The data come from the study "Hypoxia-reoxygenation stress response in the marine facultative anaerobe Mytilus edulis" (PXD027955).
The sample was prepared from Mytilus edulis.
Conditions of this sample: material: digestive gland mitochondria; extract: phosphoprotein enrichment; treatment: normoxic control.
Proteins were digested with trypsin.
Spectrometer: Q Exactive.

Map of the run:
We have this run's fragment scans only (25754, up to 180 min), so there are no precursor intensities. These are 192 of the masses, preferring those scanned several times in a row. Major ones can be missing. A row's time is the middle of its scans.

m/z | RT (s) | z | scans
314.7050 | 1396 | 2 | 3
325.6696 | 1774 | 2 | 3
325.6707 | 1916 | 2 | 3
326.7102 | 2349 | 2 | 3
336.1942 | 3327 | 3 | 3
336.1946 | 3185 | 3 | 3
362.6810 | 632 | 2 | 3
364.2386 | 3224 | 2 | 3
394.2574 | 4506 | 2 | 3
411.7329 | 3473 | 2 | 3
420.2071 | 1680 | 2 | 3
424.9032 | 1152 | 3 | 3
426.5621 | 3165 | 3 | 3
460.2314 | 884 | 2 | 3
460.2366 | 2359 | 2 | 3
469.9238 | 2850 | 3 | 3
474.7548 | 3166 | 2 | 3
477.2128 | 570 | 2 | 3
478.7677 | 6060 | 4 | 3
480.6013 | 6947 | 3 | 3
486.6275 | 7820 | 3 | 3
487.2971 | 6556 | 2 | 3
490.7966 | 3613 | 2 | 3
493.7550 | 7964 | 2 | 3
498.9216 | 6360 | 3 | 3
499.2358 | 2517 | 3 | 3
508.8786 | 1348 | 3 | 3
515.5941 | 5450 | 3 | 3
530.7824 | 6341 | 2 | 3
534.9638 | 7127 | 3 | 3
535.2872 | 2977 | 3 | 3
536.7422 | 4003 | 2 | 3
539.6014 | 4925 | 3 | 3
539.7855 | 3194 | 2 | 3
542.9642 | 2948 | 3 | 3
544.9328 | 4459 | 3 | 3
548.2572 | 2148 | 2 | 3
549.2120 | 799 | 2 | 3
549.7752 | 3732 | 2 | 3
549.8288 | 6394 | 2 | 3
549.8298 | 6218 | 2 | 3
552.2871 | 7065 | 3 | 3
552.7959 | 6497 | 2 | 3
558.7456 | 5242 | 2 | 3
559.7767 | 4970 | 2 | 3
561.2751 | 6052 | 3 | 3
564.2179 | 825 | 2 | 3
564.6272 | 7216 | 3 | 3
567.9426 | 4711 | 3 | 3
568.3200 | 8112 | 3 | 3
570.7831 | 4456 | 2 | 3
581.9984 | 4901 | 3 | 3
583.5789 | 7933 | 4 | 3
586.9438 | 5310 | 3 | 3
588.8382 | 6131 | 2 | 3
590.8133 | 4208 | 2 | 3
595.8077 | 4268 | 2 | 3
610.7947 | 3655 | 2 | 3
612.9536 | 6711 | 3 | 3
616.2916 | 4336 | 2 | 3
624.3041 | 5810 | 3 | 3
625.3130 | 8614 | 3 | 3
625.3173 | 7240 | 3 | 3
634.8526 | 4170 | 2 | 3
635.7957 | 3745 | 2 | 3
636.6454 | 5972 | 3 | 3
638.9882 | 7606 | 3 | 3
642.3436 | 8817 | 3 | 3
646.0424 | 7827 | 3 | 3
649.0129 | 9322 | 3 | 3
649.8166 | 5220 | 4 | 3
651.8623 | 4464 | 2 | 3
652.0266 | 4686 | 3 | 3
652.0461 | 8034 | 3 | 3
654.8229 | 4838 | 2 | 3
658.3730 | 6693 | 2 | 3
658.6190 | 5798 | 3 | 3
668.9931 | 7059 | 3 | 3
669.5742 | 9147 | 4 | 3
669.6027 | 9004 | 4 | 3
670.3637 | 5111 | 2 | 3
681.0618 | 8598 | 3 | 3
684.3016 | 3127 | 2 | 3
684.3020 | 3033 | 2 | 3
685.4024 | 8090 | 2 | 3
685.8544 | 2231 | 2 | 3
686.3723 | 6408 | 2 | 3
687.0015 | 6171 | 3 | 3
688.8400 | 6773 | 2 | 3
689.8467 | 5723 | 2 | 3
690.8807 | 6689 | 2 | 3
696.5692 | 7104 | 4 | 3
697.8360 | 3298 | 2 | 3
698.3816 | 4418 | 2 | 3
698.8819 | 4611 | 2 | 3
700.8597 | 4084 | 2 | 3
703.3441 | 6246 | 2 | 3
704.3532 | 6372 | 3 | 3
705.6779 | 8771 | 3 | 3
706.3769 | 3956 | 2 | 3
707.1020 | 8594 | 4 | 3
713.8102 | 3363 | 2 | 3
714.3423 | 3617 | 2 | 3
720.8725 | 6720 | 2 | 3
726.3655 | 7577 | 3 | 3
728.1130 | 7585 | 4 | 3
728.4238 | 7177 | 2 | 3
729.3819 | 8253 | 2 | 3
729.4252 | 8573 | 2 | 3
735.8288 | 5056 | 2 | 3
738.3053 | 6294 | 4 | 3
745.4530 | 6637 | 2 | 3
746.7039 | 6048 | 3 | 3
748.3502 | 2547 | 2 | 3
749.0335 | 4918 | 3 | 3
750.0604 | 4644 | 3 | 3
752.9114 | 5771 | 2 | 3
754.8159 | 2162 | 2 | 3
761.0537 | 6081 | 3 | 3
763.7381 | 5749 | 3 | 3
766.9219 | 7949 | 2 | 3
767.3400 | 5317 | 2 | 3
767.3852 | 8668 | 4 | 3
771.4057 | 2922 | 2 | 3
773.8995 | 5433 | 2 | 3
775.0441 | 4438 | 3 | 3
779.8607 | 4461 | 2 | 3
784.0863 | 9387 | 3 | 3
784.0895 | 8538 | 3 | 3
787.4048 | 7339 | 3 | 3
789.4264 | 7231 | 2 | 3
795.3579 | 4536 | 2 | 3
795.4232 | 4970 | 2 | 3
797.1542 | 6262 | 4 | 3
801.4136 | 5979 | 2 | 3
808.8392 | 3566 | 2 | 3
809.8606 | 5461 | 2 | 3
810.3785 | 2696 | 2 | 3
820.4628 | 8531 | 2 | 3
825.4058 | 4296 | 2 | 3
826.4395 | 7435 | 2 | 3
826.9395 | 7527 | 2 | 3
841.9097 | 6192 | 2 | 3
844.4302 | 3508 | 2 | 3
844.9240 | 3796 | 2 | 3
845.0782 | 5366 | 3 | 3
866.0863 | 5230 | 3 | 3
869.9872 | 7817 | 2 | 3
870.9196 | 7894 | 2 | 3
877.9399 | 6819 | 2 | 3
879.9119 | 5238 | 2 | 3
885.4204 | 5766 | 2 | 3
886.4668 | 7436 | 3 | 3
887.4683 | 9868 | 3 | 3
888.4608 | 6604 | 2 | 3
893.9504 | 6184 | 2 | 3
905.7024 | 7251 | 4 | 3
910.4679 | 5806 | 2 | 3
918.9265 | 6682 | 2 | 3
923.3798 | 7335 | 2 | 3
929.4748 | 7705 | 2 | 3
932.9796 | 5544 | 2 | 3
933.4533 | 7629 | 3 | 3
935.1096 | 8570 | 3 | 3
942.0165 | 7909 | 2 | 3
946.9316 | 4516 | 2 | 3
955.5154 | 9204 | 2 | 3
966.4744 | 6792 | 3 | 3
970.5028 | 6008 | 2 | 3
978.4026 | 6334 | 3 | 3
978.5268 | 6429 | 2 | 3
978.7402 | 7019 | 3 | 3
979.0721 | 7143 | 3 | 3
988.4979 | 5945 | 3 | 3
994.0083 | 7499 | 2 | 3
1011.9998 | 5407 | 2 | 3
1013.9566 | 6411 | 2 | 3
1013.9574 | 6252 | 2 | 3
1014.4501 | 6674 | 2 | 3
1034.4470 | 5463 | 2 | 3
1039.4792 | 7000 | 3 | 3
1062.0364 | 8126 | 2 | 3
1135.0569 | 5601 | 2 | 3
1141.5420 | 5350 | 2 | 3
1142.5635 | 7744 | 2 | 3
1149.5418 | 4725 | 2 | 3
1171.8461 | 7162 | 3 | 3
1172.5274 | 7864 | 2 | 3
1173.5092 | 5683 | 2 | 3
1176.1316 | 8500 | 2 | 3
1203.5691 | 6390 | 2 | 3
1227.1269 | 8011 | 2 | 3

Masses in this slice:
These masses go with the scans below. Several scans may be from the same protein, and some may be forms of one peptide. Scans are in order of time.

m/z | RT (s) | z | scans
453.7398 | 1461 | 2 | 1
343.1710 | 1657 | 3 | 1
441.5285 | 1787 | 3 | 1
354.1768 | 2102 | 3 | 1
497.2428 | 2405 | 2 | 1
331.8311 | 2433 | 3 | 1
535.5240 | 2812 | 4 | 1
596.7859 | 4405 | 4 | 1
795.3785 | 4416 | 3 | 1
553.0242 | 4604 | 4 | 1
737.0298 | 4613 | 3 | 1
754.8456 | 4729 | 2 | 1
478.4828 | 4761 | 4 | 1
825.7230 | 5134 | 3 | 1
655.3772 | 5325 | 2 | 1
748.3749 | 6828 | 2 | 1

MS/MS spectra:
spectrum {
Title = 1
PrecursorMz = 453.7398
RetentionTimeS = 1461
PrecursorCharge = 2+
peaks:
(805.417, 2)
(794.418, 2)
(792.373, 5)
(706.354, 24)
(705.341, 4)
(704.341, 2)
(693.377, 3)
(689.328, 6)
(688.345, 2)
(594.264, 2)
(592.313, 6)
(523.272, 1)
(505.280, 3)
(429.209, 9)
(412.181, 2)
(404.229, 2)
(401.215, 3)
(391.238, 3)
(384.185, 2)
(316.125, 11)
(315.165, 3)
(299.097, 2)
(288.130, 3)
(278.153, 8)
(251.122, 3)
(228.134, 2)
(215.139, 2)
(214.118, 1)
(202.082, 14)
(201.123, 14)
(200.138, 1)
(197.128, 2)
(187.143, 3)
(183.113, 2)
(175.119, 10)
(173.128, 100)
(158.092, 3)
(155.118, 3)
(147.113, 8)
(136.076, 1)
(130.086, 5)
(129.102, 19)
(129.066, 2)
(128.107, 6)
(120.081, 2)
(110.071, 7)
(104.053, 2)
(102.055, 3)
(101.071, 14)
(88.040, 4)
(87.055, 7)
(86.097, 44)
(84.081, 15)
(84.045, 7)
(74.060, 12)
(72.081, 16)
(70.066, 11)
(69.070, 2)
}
Annotated peaks:
| m/z | ion |
|---|---|
| 147.113 | y1 |
| 278.153 | y2 |
| 391.238 | y3 |
| 505.280 | y4 |
| 592.313 | y5 |
| 706.354 | y6 |
| 805.417 | y7 |
| 201.123 | b2 |
| 315.165 | b3 |
| 129.102 | y1-H2O |
| 130.086 | y1-NH3 |
| 688.345 | y6-H2O |
| 689.328 | y6-NH3 |
| 183.113 | b2-H2O |
| 384.185 | b4-H2O |
| 74.060 | a1 |
| 173.128 | a2 |
| 200.138 | internal-NI-CO |
| 202.082 | internal-NS |
| 214.118 | internal-VN |
| 228.134 | internal-NI |
| 316.125 | internal-NSN |
| 429.209 | internal-NSNI |
| 72.081 | imm. V |
| 84.081 | imm. K-NH3 |
| 86.097 | imm. L/I |
| 87.055 | imm. N |
| 104.053 | imm. M |
ID: TVNSNIMK (prob. 99%)

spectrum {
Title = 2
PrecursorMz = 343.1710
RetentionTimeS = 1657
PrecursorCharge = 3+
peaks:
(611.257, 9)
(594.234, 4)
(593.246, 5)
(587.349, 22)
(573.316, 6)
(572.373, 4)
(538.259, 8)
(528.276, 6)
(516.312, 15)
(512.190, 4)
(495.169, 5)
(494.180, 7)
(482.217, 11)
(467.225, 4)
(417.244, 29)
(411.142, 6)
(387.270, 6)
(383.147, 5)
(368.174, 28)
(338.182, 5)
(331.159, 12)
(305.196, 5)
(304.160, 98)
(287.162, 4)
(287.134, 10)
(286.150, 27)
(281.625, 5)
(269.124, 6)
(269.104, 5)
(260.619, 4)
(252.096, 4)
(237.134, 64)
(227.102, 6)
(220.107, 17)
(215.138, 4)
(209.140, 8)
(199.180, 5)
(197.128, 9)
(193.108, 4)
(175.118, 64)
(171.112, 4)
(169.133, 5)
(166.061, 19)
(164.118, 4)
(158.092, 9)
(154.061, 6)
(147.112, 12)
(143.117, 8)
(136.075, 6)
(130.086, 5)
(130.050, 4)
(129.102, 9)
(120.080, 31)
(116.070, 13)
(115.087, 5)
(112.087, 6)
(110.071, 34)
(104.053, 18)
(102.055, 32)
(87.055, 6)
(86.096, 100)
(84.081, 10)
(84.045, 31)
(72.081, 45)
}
Annotated peaks:
| m/z | ion |
|---|---|
| 175.118 | y1 |
| 304.160 | y2 |
| 417.244 | y3 |
| 237.134 | b2 |
| 368.174 | b3 |
| 482.217 | b4 |
| 611.257 | b5 |
| 158.092 | y1-NH3 |
| 286.150 | y2-H2O |
| 287.134 | y2-NH3 |
| 528.276 | y4-H2O |
| 593.246 | b5-H2O |
| 594.234 | b5-NH3 |
| 209.140 | a2 |
| 269.104 | internal-HM |
| 383.147 | internal-HMN |
| 512.190 | internal-HMNE |
| 72.081 | imm. V |
| 84.045 | imm. E-H2O |
| 86.096 | imm. L/I |
| 87.055 | imm. N |
| 102.055 | imm. E |
| 104.053 | imm. M |
| 110.071 | imm. H |
| 112.087 | imm. R-NH3 |
ID: VHMNELER (prob. 99%)

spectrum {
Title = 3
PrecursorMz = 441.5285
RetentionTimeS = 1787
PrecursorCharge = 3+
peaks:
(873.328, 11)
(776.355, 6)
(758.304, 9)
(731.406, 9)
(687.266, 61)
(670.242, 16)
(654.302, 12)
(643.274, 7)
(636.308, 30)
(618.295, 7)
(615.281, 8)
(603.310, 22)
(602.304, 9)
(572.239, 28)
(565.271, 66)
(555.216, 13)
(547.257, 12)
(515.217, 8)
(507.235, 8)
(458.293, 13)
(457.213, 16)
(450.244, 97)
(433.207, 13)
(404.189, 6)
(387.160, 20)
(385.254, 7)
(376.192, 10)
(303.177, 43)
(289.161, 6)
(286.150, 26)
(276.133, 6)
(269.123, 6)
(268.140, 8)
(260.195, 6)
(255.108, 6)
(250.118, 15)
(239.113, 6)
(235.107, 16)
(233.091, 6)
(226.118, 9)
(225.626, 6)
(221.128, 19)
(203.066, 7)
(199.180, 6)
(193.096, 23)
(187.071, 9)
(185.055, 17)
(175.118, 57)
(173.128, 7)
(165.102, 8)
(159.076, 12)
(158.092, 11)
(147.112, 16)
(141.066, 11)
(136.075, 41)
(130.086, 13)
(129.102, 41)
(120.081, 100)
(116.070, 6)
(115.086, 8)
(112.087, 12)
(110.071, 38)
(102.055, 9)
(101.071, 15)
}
Annotated peaks:
| m/z | ion |
|---|---|
| 175.118 | y1 |
| 303.177 | y2 |
| 450.244 | y3 |
| 225.626 | y3++ |
| 565.271 | y4 |
| 636.308 | y5 |
| 387.160 | b3 |
| 515.217 | b4 |
| 572.239 | b5 |
| 687.266 | b6 |
| 758.304 | b7 |
| 873.328 | b8 |
| 158.092 | y1-NH3 |
| 286.150 | y2-NH3 |
| 547.257 | y4-H2O |
| 618.295 | y5-H2O |
| 555.216 | b5-NH3 |
| 670.242 | b6-NH3 |
| 203.066 | a2 |
| 159.076 | internal-DA-CO |
| 187.071 | internal-DA |
| 276.133 | internal-FQ |
| 457.213 | internal-DRQG |
| 101.071 | imm. Q |
| 112.087 | imm. R-NH3 |
| 120.081 | imm. F |
ID: DDRQGDADFQR (prob. 99%)

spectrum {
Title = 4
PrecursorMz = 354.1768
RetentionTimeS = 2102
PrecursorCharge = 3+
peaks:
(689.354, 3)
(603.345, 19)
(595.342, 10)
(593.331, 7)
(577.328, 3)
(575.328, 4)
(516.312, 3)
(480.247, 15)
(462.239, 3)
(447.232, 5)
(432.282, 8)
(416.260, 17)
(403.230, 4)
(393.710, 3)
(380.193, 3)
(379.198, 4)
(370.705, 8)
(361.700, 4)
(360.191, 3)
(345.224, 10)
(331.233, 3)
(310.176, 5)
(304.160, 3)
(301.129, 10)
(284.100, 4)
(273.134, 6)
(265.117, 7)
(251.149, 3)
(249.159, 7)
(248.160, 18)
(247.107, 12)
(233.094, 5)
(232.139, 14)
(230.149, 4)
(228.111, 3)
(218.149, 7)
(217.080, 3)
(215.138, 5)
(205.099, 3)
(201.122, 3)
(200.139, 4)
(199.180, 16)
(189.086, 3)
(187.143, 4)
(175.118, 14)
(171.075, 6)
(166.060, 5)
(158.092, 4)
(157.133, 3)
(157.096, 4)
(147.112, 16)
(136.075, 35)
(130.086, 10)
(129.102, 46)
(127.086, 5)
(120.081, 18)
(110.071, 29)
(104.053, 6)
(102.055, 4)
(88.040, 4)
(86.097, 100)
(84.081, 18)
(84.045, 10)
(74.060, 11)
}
Annotated peaks:
| m/z | ion |
|---|---|
| 147.112 | y1 |
| 74.060 | y1++ |
| 310.176 | y2 |
| 447.232 | y3 |
| 689.354 | y5 |
| 393.710 | y6++ |
| 217.080 | b2 |
| 129.102 | y1-H2O |
| 130.086 | y1-NH3 |
| 189.086 | a2 |
| 380.193 | internal-ELH |
| 84.045 | imm. E-H2O |
| 84.081 | imm. K-NH3 |
| 86.097 | imm. L/I |
| 88.040 | imm. D |
| 102.055 | imm. E |
| 110.071 | imm. H |
| 136.075 | imm. Y |
ID: TDGPELHYK isolated at M+1 (prob. 80%); else other (prob. 20%)

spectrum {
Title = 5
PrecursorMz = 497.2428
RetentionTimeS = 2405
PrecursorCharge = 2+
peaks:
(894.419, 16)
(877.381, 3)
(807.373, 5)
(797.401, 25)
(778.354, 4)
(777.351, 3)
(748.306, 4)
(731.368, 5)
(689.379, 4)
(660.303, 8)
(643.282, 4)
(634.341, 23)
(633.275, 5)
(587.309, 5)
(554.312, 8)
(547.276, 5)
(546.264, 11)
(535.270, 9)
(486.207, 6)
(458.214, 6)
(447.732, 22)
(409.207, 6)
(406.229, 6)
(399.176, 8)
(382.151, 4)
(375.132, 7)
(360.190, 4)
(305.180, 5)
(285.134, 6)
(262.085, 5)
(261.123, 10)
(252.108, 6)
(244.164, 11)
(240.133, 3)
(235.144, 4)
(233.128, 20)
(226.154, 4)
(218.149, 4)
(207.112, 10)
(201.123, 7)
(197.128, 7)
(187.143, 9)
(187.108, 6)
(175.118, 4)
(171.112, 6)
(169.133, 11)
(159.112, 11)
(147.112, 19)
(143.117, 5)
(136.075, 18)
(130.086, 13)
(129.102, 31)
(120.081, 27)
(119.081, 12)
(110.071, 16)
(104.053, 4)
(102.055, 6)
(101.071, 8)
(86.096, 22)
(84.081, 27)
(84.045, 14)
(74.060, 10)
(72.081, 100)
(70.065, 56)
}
Annotated peaks:
| m/z | ion |
|---|---|
| 147.112 | y1 |
| 409.207 | y3 |
| 546.264 | y4 |
| 660.303 | y5 |
| 807.373 | y6 |
| 894.419 | y7 |
| 187.108 | b2 |
| 129.102 | y1-H2O |
| 130.086 | y1-NH3 |
| 643.282 | y5-NH3 |
| 877.381 | y7-NH3 |
| 159.112 | a2 |
| 399.176 | internal-FNH |
| 486.207 | internal-SFNH |
| 72.081 | imm. V |
| 84.081 | imm. K-NH3 |
| 110.071 | imm. H |
| 120.081 | imm. F |
ID: VSFNHFDK (prob. 99%)
Further peaks fit a co-eluting peptide: VPYVETSAK, charge 2, m/z 497.27; its peaks: b2 197.128, y2 218.149, y3 305.180, b3 360.190, y4 406.229, y5 535.270, y6 634.341, y7 797.401

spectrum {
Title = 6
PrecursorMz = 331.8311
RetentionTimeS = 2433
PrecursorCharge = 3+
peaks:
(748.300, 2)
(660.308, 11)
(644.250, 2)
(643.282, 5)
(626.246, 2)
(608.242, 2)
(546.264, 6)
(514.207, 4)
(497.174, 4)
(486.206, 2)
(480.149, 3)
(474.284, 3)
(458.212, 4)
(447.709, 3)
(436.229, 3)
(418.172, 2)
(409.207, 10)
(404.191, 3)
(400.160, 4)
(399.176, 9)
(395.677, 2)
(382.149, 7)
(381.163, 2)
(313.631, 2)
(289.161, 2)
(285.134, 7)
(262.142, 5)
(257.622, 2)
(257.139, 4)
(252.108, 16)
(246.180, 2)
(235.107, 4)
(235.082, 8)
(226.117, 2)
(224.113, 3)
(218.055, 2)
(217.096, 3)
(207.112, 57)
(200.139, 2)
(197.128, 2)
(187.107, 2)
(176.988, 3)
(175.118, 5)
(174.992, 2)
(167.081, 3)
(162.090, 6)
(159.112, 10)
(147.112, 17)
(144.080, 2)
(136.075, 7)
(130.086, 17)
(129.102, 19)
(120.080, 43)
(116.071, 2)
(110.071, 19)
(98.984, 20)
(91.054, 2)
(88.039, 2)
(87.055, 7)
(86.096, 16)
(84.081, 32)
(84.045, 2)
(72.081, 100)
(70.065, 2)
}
The same neutral mass as scan 5, at another charge and at about the same time. Recurring here: scan 5's b2, y1, y3, y4 and y5.
Annotated peaks:
| m/z | ion |
|---|---|
| 147.112 | y1 |
| 262.142 | y2 |
| 409.207 | y3 |
| 546.264 | y4 |
| 660.308 | y5 |
| 404.191 | y6++ |
| 447.709 | y7++ |
| 187.107 | b2 |
| 129.102 | y1-H2O |
| 130.086 | y1-NH3 |
| 643.282 | y5-NH3 |
| 395.677 | y6-NH3++ |
| 159.112 | a2 |
| 207.112 | internal-SF-CO |
| 217.096 | internal-SF-H2O |
| 224.113 | internal-NH-CO |
| 235.107 | internal-SF |
| 252.108 | internal-NH |
| 257.139 | internal-HF-CO |
| 285.134 | internal-HF |
| 399.176 | internal-FNH |
| 400.160 | internal-HFD |
| 486.206 | internal-SFNH |
| 514.207 | internal-NHFD |
| 72.081 | imm. V |
| 84.081 | imm. K-NH3 |
| 87.055 | imm. N |
| 88.039 | imm. D |
| 110.071 | imm. H |
| 120.080 | imm. F |
ID: VSFNHFDK (prob. 99%)

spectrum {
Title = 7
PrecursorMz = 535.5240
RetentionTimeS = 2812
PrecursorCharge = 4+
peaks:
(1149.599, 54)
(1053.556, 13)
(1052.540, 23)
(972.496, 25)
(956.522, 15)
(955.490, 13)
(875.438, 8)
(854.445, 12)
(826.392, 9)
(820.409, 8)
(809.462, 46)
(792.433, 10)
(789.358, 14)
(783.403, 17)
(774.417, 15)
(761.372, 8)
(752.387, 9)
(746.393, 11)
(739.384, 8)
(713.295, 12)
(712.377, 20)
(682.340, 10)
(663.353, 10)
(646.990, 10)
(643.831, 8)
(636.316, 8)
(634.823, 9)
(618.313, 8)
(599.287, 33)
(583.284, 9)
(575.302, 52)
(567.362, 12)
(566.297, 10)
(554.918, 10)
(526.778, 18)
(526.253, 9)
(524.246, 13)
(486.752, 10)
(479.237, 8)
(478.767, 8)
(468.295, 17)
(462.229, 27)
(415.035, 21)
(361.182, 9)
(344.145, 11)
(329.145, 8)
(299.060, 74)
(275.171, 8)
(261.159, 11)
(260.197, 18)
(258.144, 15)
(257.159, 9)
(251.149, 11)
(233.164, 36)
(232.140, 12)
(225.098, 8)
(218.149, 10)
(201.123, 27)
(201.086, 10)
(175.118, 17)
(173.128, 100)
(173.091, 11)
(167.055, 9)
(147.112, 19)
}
Annotated peaks:
| m/z | ion |
|---|---|
| 175.118 | y1 |
| 232.140 | y2 |
| 361.182 | y3 |
| 462.229 | y4 |
| 599.287 | y5 |
| 712.377 | y6 |
| 783.403 | y7 |
| 854.445 | y8 |
| 955.490 | y9 |
| 1052.540 | y10 |
| 526.778 | y10++ |
| 1149.599 | y11 |
| 575.302 | y11++ |
| 643.831 | y12++ |
| 201.123 | b2 |
| 636.316 | b18+++ |
| 566.297 | y11-H2O++ |
| 634.823 | y12-H2O++ |
| 583.284 | b11-H2O++ |
| 173.128 | a2 |
| 173.091 | internal-TA |
| 201.086 | internal-AE |
| 225.098 | internal-SH |
| 251.149 | internal-LH |
| 329.145 | internal-AEQ |
ID: SIAEQVSHHPPTAALHTEGR isolated at M+1 (prob. 98%)

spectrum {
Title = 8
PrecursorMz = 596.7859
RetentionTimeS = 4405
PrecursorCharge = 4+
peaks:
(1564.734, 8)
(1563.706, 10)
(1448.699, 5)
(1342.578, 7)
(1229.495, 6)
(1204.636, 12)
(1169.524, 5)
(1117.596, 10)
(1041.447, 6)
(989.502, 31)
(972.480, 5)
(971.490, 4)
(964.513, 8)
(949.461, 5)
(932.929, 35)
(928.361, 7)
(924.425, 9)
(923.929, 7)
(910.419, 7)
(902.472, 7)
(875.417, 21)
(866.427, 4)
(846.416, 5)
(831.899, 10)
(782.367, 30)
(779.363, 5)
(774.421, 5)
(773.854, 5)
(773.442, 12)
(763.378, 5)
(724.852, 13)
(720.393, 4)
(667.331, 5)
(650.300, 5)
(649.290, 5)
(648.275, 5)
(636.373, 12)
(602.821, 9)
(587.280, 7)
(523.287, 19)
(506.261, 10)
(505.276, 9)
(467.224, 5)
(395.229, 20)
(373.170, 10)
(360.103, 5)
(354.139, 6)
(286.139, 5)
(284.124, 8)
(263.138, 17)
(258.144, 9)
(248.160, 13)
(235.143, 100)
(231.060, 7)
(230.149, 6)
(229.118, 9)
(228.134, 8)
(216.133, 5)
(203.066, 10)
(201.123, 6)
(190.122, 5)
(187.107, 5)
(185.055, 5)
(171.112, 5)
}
Annotated peaks:
| m/z | ion |
|---|---|
| 248.160 | y2 |
| 395.229 | y3 |
| 523.287 | y4 |
| 636.373 | y5 |
| 902.472 | y7 |
| 989.502 | y8 |
| 1117.596 | y9 |
| 1204.636 | y10 |
| 602.821 | y10++ |
| 1448.699 | y12 |
| 724.852 | y12++ |
| 782.367 | y13++ |
| 831.899 | y14++ |
| 875.417 | y15++ |
| 932.929 | y16++ |
| 263.138 | b2 |
| 230.149 | y2-H2O |
| 505.276 | y4-H2O |
| 506.261 | y4-NH3 |
| 971.490 | y8-H2O |
| 972.480 | y8-NH3 |
| 773.854 | y13-NH3++ |
| 923.929 | y16-H2O++ |
| 924.425 | y16-NH3++ |
| 235.143 | a2 |
| 171.112 | internal-GI |
| 185.055 | internal-DS-H2O |
| 187.107 | internal-VS |
| 201.123 | internal-ID-CO |
| 203.066 | internal-DS |
| 216.133 | internal-SK |
| 229.118 | internal-ID |
| 231.060 | internal-DD |
| 258.144 | internal-SGI |
| 286.139 | internal-GID |
| 354.139 | internal-SEH |
| 360.103 | internal-DDE |
| 373.170 | internal-SGID |
| 467.224 | internal-SEHI |
ID: YVSGIDSVDDESKSEHIQFTK (prob. 99%)

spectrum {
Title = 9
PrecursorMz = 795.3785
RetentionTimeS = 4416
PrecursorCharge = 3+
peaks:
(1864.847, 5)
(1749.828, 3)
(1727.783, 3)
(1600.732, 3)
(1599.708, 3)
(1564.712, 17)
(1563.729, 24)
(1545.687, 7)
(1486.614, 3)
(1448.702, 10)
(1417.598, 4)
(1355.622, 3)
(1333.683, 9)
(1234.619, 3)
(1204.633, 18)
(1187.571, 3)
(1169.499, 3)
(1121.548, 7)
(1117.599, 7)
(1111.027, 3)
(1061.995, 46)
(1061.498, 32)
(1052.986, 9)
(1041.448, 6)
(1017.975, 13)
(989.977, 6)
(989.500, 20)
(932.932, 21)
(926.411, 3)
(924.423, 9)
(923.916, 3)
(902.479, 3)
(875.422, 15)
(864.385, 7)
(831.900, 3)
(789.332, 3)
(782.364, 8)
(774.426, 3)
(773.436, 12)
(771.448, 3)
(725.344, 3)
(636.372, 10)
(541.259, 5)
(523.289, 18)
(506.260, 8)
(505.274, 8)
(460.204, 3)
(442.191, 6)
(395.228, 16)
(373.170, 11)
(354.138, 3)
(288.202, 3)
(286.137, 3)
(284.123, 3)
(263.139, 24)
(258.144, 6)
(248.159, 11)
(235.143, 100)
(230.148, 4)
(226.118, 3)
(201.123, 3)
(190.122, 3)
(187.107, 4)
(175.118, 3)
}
The same neutral mass as scan 8, at another charge and at about the same time. Shared peaks include scan 8's y8, y9, y10, y12, y13++, y14++, y15++ and y16++.
Annotated peaks:
| m/z | ion |
|---|---|
| 248.159 | y2 |
| 395.228 | y3 |
| 523.289 | y4 |
| 636.372 | y5 |
| 773.436 | y6 |
| 902.479 | y7 |
| 989.500 | y8 |
| 1117.599 | y9 |
| 1204.633 | y10 |
| 1333.683 | y11 |
| 1448.702 | y12 |
| 1563.729 | y13 |
| 782.364 | y13++ |
| 831.900 | y14++ |
| 1749.828 | y15 |
| 875.422 | y15++ |
| 1864.847 | y16 |
| 932.932 | y16++ |
| 1017.975 | y18++ |
| 1061.498 | y19++ |
| 1111.027 | y20++ |
| 263.139 | b2 |
| 230.148 | y2-H2O |
| 505.274 | y4-H2O |
| 506.260 | y4-NH3 |
| 923.916 | y16-H2O++ |
| 924.423 | y16-NH3++ |
| 1052.986 | y19-NH3++ |
| 235.143 | a2 |
| 187.107 | internal-VS |
| 258.144 | internal-SGI |
| 286.137 | internal-GID |
| 354.138 | internal-SEH |
| 373.170 | internal-SGID |
| 460.204 | internal-DESK |
| 1061.995 | y19++ M+1 |
ID: YVSGIDSVDDESKSEHIQFTK (prob. 99%)

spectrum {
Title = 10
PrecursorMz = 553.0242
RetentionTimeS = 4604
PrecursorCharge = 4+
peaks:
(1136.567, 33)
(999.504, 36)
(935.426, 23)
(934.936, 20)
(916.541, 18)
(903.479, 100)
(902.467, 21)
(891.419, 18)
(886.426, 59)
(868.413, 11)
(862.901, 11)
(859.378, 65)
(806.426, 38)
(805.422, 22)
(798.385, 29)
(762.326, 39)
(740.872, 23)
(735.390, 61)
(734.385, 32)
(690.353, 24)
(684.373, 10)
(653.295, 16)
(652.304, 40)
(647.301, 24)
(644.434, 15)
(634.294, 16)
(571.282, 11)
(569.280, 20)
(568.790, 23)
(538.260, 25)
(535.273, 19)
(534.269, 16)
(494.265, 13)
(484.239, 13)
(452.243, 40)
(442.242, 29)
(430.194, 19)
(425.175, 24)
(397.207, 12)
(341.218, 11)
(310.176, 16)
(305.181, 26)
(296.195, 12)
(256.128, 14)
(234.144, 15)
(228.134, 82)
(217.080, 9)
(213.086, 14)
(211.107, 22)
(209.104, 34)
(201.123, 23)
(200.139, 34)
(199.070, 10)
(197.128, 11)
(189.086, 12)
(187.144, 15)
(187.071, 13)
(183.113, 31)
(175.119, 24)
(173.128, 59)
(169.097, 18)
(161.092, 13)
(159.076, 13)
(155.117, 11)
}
Annotated peaks:
| m/z | ion |
|---|---|
| 234.144 | y2 |
| 305.181 | y3 |
| 442.242 | y4 |
| 571.282 | y5 |
| 684.373 | y6 |
| 886.426 | y8 |
| 999.504 | y9 |
| 1136.567 | y10 |
| 568.790 | y10++ |
| 690.353 | y13++ |
| 740.872 | y14++ |
| 798.385 | y15++ |
| 862.901 | y16++ |
| 891.419 | y17++ |
| 934.936 | y18++ |
| 228.134 | b2 |
| 341.218 | b3 |
| 868.413 | y8-H2O |
| 211.107 | b2-NH3 |
| 200.139 | a2 |
| 425.175 | internal-EHAS |
ID: INISGEDTSGVHISDLEHASK (prob. 99%)

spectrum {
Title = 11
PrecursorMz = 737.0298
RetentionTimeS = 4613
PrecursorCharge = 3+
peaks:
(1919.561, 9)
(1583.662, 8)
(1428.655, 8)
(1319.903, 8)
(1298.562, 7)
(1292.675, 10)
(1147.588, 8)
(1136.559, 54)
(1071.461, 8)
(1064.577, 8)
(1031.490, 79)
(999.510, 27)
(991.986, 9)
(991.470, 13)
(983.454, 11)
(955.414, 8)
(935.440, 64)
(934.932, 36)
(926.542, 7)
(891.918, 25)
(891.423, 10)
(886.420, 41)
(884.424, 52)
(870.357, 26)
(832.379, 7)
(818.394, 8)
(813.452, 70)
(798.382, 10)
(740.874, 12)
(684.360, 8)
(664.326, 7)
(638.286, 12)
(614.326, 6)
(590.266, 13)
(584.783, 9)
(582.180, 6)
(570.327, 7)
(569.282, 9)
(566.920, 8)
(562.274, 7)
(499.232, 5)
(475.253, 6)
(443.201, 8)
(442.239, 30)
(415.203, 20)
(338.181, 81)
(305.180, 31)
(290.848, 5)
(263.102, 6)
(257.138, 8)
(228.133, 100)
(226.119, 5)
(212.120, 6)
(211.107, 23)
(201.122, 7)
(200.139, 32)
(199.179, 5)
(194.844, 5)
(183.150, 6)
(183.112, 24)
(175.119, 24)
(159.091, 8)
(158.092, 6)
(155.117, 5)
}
Same neutral mass as scan 10, in a different charge state and at about the same time. Shared peaks include that scan's y6, y8, y9, y10, y14++, y15++, y17++ and y18++.
Annotated peaks:
| m/z | ion |
|---|---|
| 305.180 | y3 |
| 442.239 | y4 |
| 684.360 | y6 |
| 886.420 | y8 |
| 999.510 | y9 |
| 1136.559 | y10 |
| 1292.675 | y12 |
| 740.874 | y14++ |
| 798.382 | y15++ |
| 891.423 | y17++ |
| 934.932 | y18++ |
| 991.470 | y19++ |
| 228.133 | b2 |
| 884.424 | b17++ |
| 211.107 | b2-NH3 |
| 200.139 | a2 |
| 183.112 | internal-IS-H2O |
| 201.122 | internal-IS |
| 338.181 | internal-HIS |
| 935.440 | y18++ M+1 |
ID: INISGEDTSGVHISDLEHASK (prob. 99%)

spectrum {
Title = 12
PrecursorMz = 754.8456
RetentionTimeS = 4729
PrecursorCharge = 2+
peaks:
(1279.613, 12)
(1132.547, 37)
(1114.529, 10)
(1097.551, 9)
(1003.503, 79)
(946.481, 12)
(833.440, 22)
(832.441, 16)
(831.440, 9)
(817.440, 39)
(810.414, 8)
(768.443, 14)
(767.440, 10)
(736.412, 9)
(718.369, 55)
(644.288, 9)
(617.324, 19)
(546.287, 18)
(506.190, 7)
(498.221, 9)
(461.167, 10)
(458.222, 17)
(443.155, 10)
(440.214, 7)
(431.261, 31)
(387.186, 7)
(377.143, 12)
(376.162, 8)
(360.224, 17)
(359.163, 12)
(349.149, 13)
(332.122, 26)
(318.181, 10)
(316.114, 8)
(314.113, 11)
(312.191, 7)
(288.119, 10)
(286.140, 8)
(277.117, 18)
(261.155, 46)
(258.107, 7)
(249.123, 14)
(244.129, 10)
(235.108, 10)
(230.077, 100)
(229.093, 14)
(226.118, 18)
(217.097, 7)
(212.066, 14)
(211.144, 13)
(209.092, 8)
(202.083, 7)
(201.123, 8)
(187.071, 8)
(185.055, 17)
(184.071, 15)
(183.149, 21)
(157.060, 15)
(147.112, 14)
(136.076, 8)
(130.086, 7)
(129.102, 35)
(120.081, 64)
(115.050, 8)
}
Annotated peaks: no ion series assigned
ID: none found

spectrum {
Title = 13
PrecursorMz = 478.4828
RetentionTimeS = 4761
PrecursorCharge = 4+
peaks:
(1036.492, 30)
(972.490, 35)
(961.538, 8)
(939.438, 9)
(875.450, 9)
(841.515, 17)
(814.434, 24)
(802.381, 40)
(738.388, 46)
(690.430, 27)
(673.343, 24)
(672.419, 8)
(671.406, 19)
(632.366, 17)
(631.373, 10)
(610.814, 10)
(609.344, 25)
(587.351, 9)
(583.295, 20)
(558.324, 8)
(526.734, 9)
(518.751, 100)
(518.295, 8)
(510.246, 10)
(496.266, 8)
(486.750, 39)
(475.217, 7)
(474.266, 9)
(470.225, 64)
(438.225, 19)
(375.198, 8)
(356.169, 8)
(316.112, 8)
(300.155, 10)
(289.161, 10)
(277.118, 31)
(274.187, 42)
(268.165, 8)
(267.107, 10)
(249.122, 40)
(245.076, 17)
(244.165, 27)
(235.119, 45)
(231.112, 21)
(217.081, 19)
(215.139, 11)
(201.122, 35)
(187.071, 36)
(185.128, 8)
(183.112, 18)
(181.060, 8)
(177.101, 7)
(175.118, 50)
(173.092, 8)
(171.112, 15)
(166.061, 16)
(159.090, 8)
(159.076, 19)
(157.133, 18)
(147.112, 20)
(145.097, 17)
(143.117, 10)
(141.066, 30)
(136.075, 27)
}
Annotated peaks:
| m/z | ion |
|---|---|
| 175.118 | y1 |
| 673.343 | y5 |
| 802.381 | y6 |
| 939.438 | y7 |
| 470.225 | y7++ |
| 1036.492 | y8 |
| 518.751 | y8++ |
| 610.814 | y10++ |
| 187.071 | b2 |
| 316.112 | b3 |
| 609.344 | y5-CH4SO |
| 738.388 | y6-CH4SO |
| 875.450 | y7-CH4SO |
| 438.225 | y7-CH4SO++ |
| 486.750 | y8-CH4SO++ |
| 510.246 | y8-NH3++ |
| 159.076 | a2 |
| 300.155 | internal-EVA |
ID: ADEFEVALPHEIM(ox)THR (prob. 99%)

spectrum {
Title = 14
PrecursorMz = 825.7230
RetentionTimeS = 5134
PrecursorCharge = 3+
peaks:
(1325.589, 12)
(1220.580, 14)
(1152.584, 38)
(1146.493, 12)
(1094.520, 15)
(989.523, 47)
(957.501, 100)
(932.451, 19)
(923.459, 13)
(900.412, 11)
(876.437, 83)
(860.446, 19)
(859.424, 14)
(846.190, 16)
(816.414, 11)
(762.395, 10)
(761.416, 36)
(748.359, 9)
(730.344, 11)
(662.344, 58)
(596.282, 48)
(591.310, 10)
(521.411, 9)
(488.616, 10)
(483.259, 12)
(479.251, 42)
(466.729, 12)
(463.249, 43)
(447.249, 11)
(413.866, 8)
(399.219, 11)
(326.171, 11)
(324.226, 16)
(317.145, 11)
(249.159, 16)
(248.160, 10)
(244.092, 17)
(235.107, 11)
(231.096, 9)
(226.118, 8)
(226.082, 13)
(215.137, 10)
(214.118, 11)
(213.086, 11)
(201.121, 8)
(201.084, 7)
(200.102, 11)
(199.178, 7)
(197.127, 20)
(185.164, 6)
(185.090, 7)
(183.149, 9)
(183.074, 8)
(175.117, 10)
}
Annotated peaks:
| m/z | ion |
|---|---|
| 248.160 | y2 |
| 463.249 | y4 |
| 591.310 | y5 |
| 662.344 | y6 |
| 761.416 | y7 |
| 876.437 | y8 |
| 989.523 | y9 |
| 1152.584 | y10 |
| 215.137 | b2 |
| 932.451 | b9 |
| 859.424 | y8-NH3 |
| 197.127 | b2-H2O |
| 730.344 | b7-NH3 |
| 317.145 | internal-SQT |
ID: ITSNAM(ox)INAC(cam)TEYLDVAQSQTK isolated at M+1 (prob. 90%)

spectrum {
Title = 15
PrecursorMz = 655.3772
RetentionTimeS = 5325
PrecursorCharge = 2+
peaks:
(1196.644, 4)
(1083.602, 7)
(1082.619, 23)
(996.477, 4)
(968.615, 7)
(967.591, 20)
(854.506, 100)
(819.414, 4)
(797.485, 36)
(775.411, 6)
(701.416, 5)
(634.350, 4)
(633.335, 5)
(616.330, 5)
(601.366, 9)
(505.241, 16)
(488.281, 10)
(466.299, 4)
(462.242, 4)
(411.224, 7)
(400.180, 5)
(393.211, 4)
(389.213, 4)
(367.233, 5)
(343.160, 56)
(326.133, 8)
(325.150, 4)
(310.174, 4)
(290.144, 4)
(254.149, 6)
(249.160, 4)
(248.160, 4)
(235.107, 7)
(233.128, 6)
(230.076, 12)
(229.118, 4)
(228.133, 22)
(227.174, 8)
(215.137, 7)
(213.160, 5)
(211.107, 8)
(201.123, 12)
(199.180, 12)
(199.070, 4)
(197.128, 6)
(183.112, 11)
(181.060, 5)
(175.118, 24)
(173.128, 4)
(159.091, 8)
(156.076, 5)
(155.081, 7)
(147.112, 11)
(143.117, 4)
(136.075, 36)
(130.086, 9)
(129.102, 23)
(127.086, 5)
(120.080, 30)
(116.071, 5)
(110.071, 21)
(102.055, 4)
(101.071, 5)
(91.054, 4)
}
Annotated peaks:
| m/z | ion |
|---|---|
| 175.118 | y1 |
| 290.144 | y2 |
| 389.213 | y3 |
| 488.281 | y4 |
| 601.366 | y5 |
| 797.485 | y7 |
| 854.506 | y8 |
| 967.591 | y9 |
| 1082.619 | y10 |
| 228.133 | b2 |
| 343.160 | b3 |
| 211.107 | b2-NH3 |
| 325.150 | b3-H2O |
| 326.133 | b3-NH3 |
| 127.086 | internal-GP-CO |
| 155.081 | internal-GP |
| 197.128 | internal-PV |
| 201.123 | internal-DI-CO |
| 213.160 | internal-VI |
| 229.118 | internal-DI |
| 230.076 | internal-ND |
| 254.149 | internal-GPV |
| 367.233 | internal-IGPV |
| 400.180 | internal-NDIG |
ID: LNDIGPVIVVDR (prob. 99%)

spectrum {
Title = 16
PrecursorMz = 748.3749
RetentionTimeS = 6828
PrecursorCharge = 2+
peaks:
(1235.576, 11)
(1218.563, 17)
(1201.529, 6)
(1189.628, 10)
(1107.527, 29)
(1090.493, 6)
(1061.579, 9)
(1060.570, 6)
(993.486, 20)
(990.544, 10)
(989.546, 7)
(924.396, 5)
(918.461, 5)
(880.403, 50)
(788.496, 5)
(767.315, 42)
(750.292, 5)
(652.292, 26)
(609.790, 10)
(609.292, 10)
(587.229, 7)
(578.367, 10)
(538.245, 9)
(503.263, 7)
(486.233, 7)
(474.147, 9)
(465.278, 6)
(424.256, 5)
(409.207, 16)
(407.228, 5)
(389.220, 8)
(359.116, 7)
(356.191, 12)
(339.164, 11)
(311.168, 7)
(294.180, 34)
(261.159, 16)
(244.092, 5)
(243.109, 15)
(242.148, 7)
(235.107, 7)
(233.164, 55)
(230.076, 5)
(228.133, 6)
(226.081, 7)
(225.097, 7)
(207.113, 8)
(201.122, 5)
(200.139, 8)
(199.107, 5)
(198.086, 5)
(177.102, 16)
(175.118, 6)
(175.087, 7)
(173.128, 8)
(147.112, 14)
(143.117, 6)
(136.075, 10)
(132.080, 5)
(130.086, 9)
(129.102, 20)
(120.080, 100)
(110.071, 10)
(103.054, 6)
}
Annotated peaks:
| m/z | ion |
|---|---|
| 147.112 | y1 |
| 294.180 | y2 |
| 409.207 | y3 |
| 538.245 | y4 |
| 652.292 | y5 |
| 767.315 | y6 |
| 880.403 | y7 |
| 993.486 | y8 |
| 1107.527 | y9 |
| 1235.576 | y10 |
| 261.159 | b2 |
| 389.220 | b3 |
| 503.263 | b4 |
| 129.102 | y1-H2O |
| 130.086 | y1-NH3 |
| 750.292 | y6-NH3 |
| 1090.493 | y9-NH3 |
| 1218.563 | y10-NH3 |
| 609.292 | y10-H2O++ |
| 609.790 | y10-NH3++ |
| 486.233 | b4-NH3 |
| 233.164 | a2 |
| 200.139 | internal-NL-CO |
| 226.081 | internal-NE-H2O |
| 228.133 | internal-NL |
| 230.076 | internal-DN |
| 242.148 | internal-LQ |
| 243.109 | internal-QN |
| 244.092 | internal-NE |
| 356.191 | internal-LQN |
| 359.116 | internal-DNE |
| 474.147 | internal-DNED |
| 120.080 | imm. F |
ID: FLQNLLDNEDFK (prob. 99%)

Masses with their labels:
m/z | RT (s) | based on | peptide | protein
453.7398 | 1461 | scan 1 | TVNSNIMK | Uncharacterized protein (A0A8S3V8P7)
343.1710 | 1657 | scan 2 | VHMNELER | F-actin cross-linking protein (A0A8S3Q5J1)
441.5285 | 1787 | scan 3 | DDRQGDADFQR | F-actin cross-linking protein (A0A8S3Q5J1)
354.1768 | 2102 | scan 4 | TDGPELHYK isolated at M+1 (uncertain) | AMP deaminase 2 (A0A8S3SWV5), if the peptide is right
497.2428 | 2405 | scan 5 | VSFNHFDK | F-actin cross-linking protein (A0A8S3Q5J1)
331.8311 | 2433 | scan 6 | VSFNHFDK | F-actin cross-linking protein (A0A8S3Q5J1)
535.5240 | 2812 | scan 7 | SIAEQVSHHPPTAALHTEGR isolated at M+1 | Oxysterol-binding protein (A0A8S3SNY9)
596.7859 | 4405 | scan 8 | YVSGIDSVDDESKSEHIQFTK | AMP deaminase 2 (A0A8S3SWV5)
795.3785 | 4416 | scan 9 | YVSGIDSVDDESKSEHIQFTK | AMP deaminase 2 (A0A8S3SWV5)
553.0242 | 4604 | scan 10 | INISGEDTSGVHISDLEHASK | AMP deaminase 2 (A0A8S3SWV5)
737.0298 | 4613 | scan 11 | INISGEDTSGVHISDLEHASK | AMP deaminase 2 (A0A8S3SWV5)
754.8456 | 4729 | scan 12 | no label | -
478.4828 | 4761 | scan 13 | ADEFEVALPHEIM(ox)THR | Oxysterol-binding protein (A0A8S3SNY9)
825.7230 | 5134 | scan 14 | ITSNAM(ox)INAC(cam)TEYLDVAQSQTK isolated at M+1 | Oxysterol-binding protein (A0A8S3SNY9)
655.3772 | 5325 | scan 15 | LNDIGPVIVVDR | protein-tyrosine-phosphatase (A0A8S3SVN4)
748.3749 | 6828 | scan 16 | FLQNLLDNEDFK | AMP deaminase 2 (A0A8S3SWV5)

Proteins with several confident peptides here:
- Scans 2, 3, 5 and 6: 3 peptides of F-actin cross-linking protein (MEDL_7186, A0A8S3Q5J1). These scans cover residues 679-686, 749-756 and 780-790 of its 888 residues.
- Scans 7, 13 and 14: 3 peptides of Oxysterol-binding protein (MEDL_33886, A0A8S3SNY9). These scans cover residues 187-208, 273-288 and 483-502 of its 771 residues.
- Scans 8, 9, 10, 11 and 16: 3 peptides of AMP deaminase 2 (MEDL_34808, A0A8S3SWV5). These scans cover residues 193-213, 240-251 and 592-612 of its 846 residues. Scan 4 may belong here too.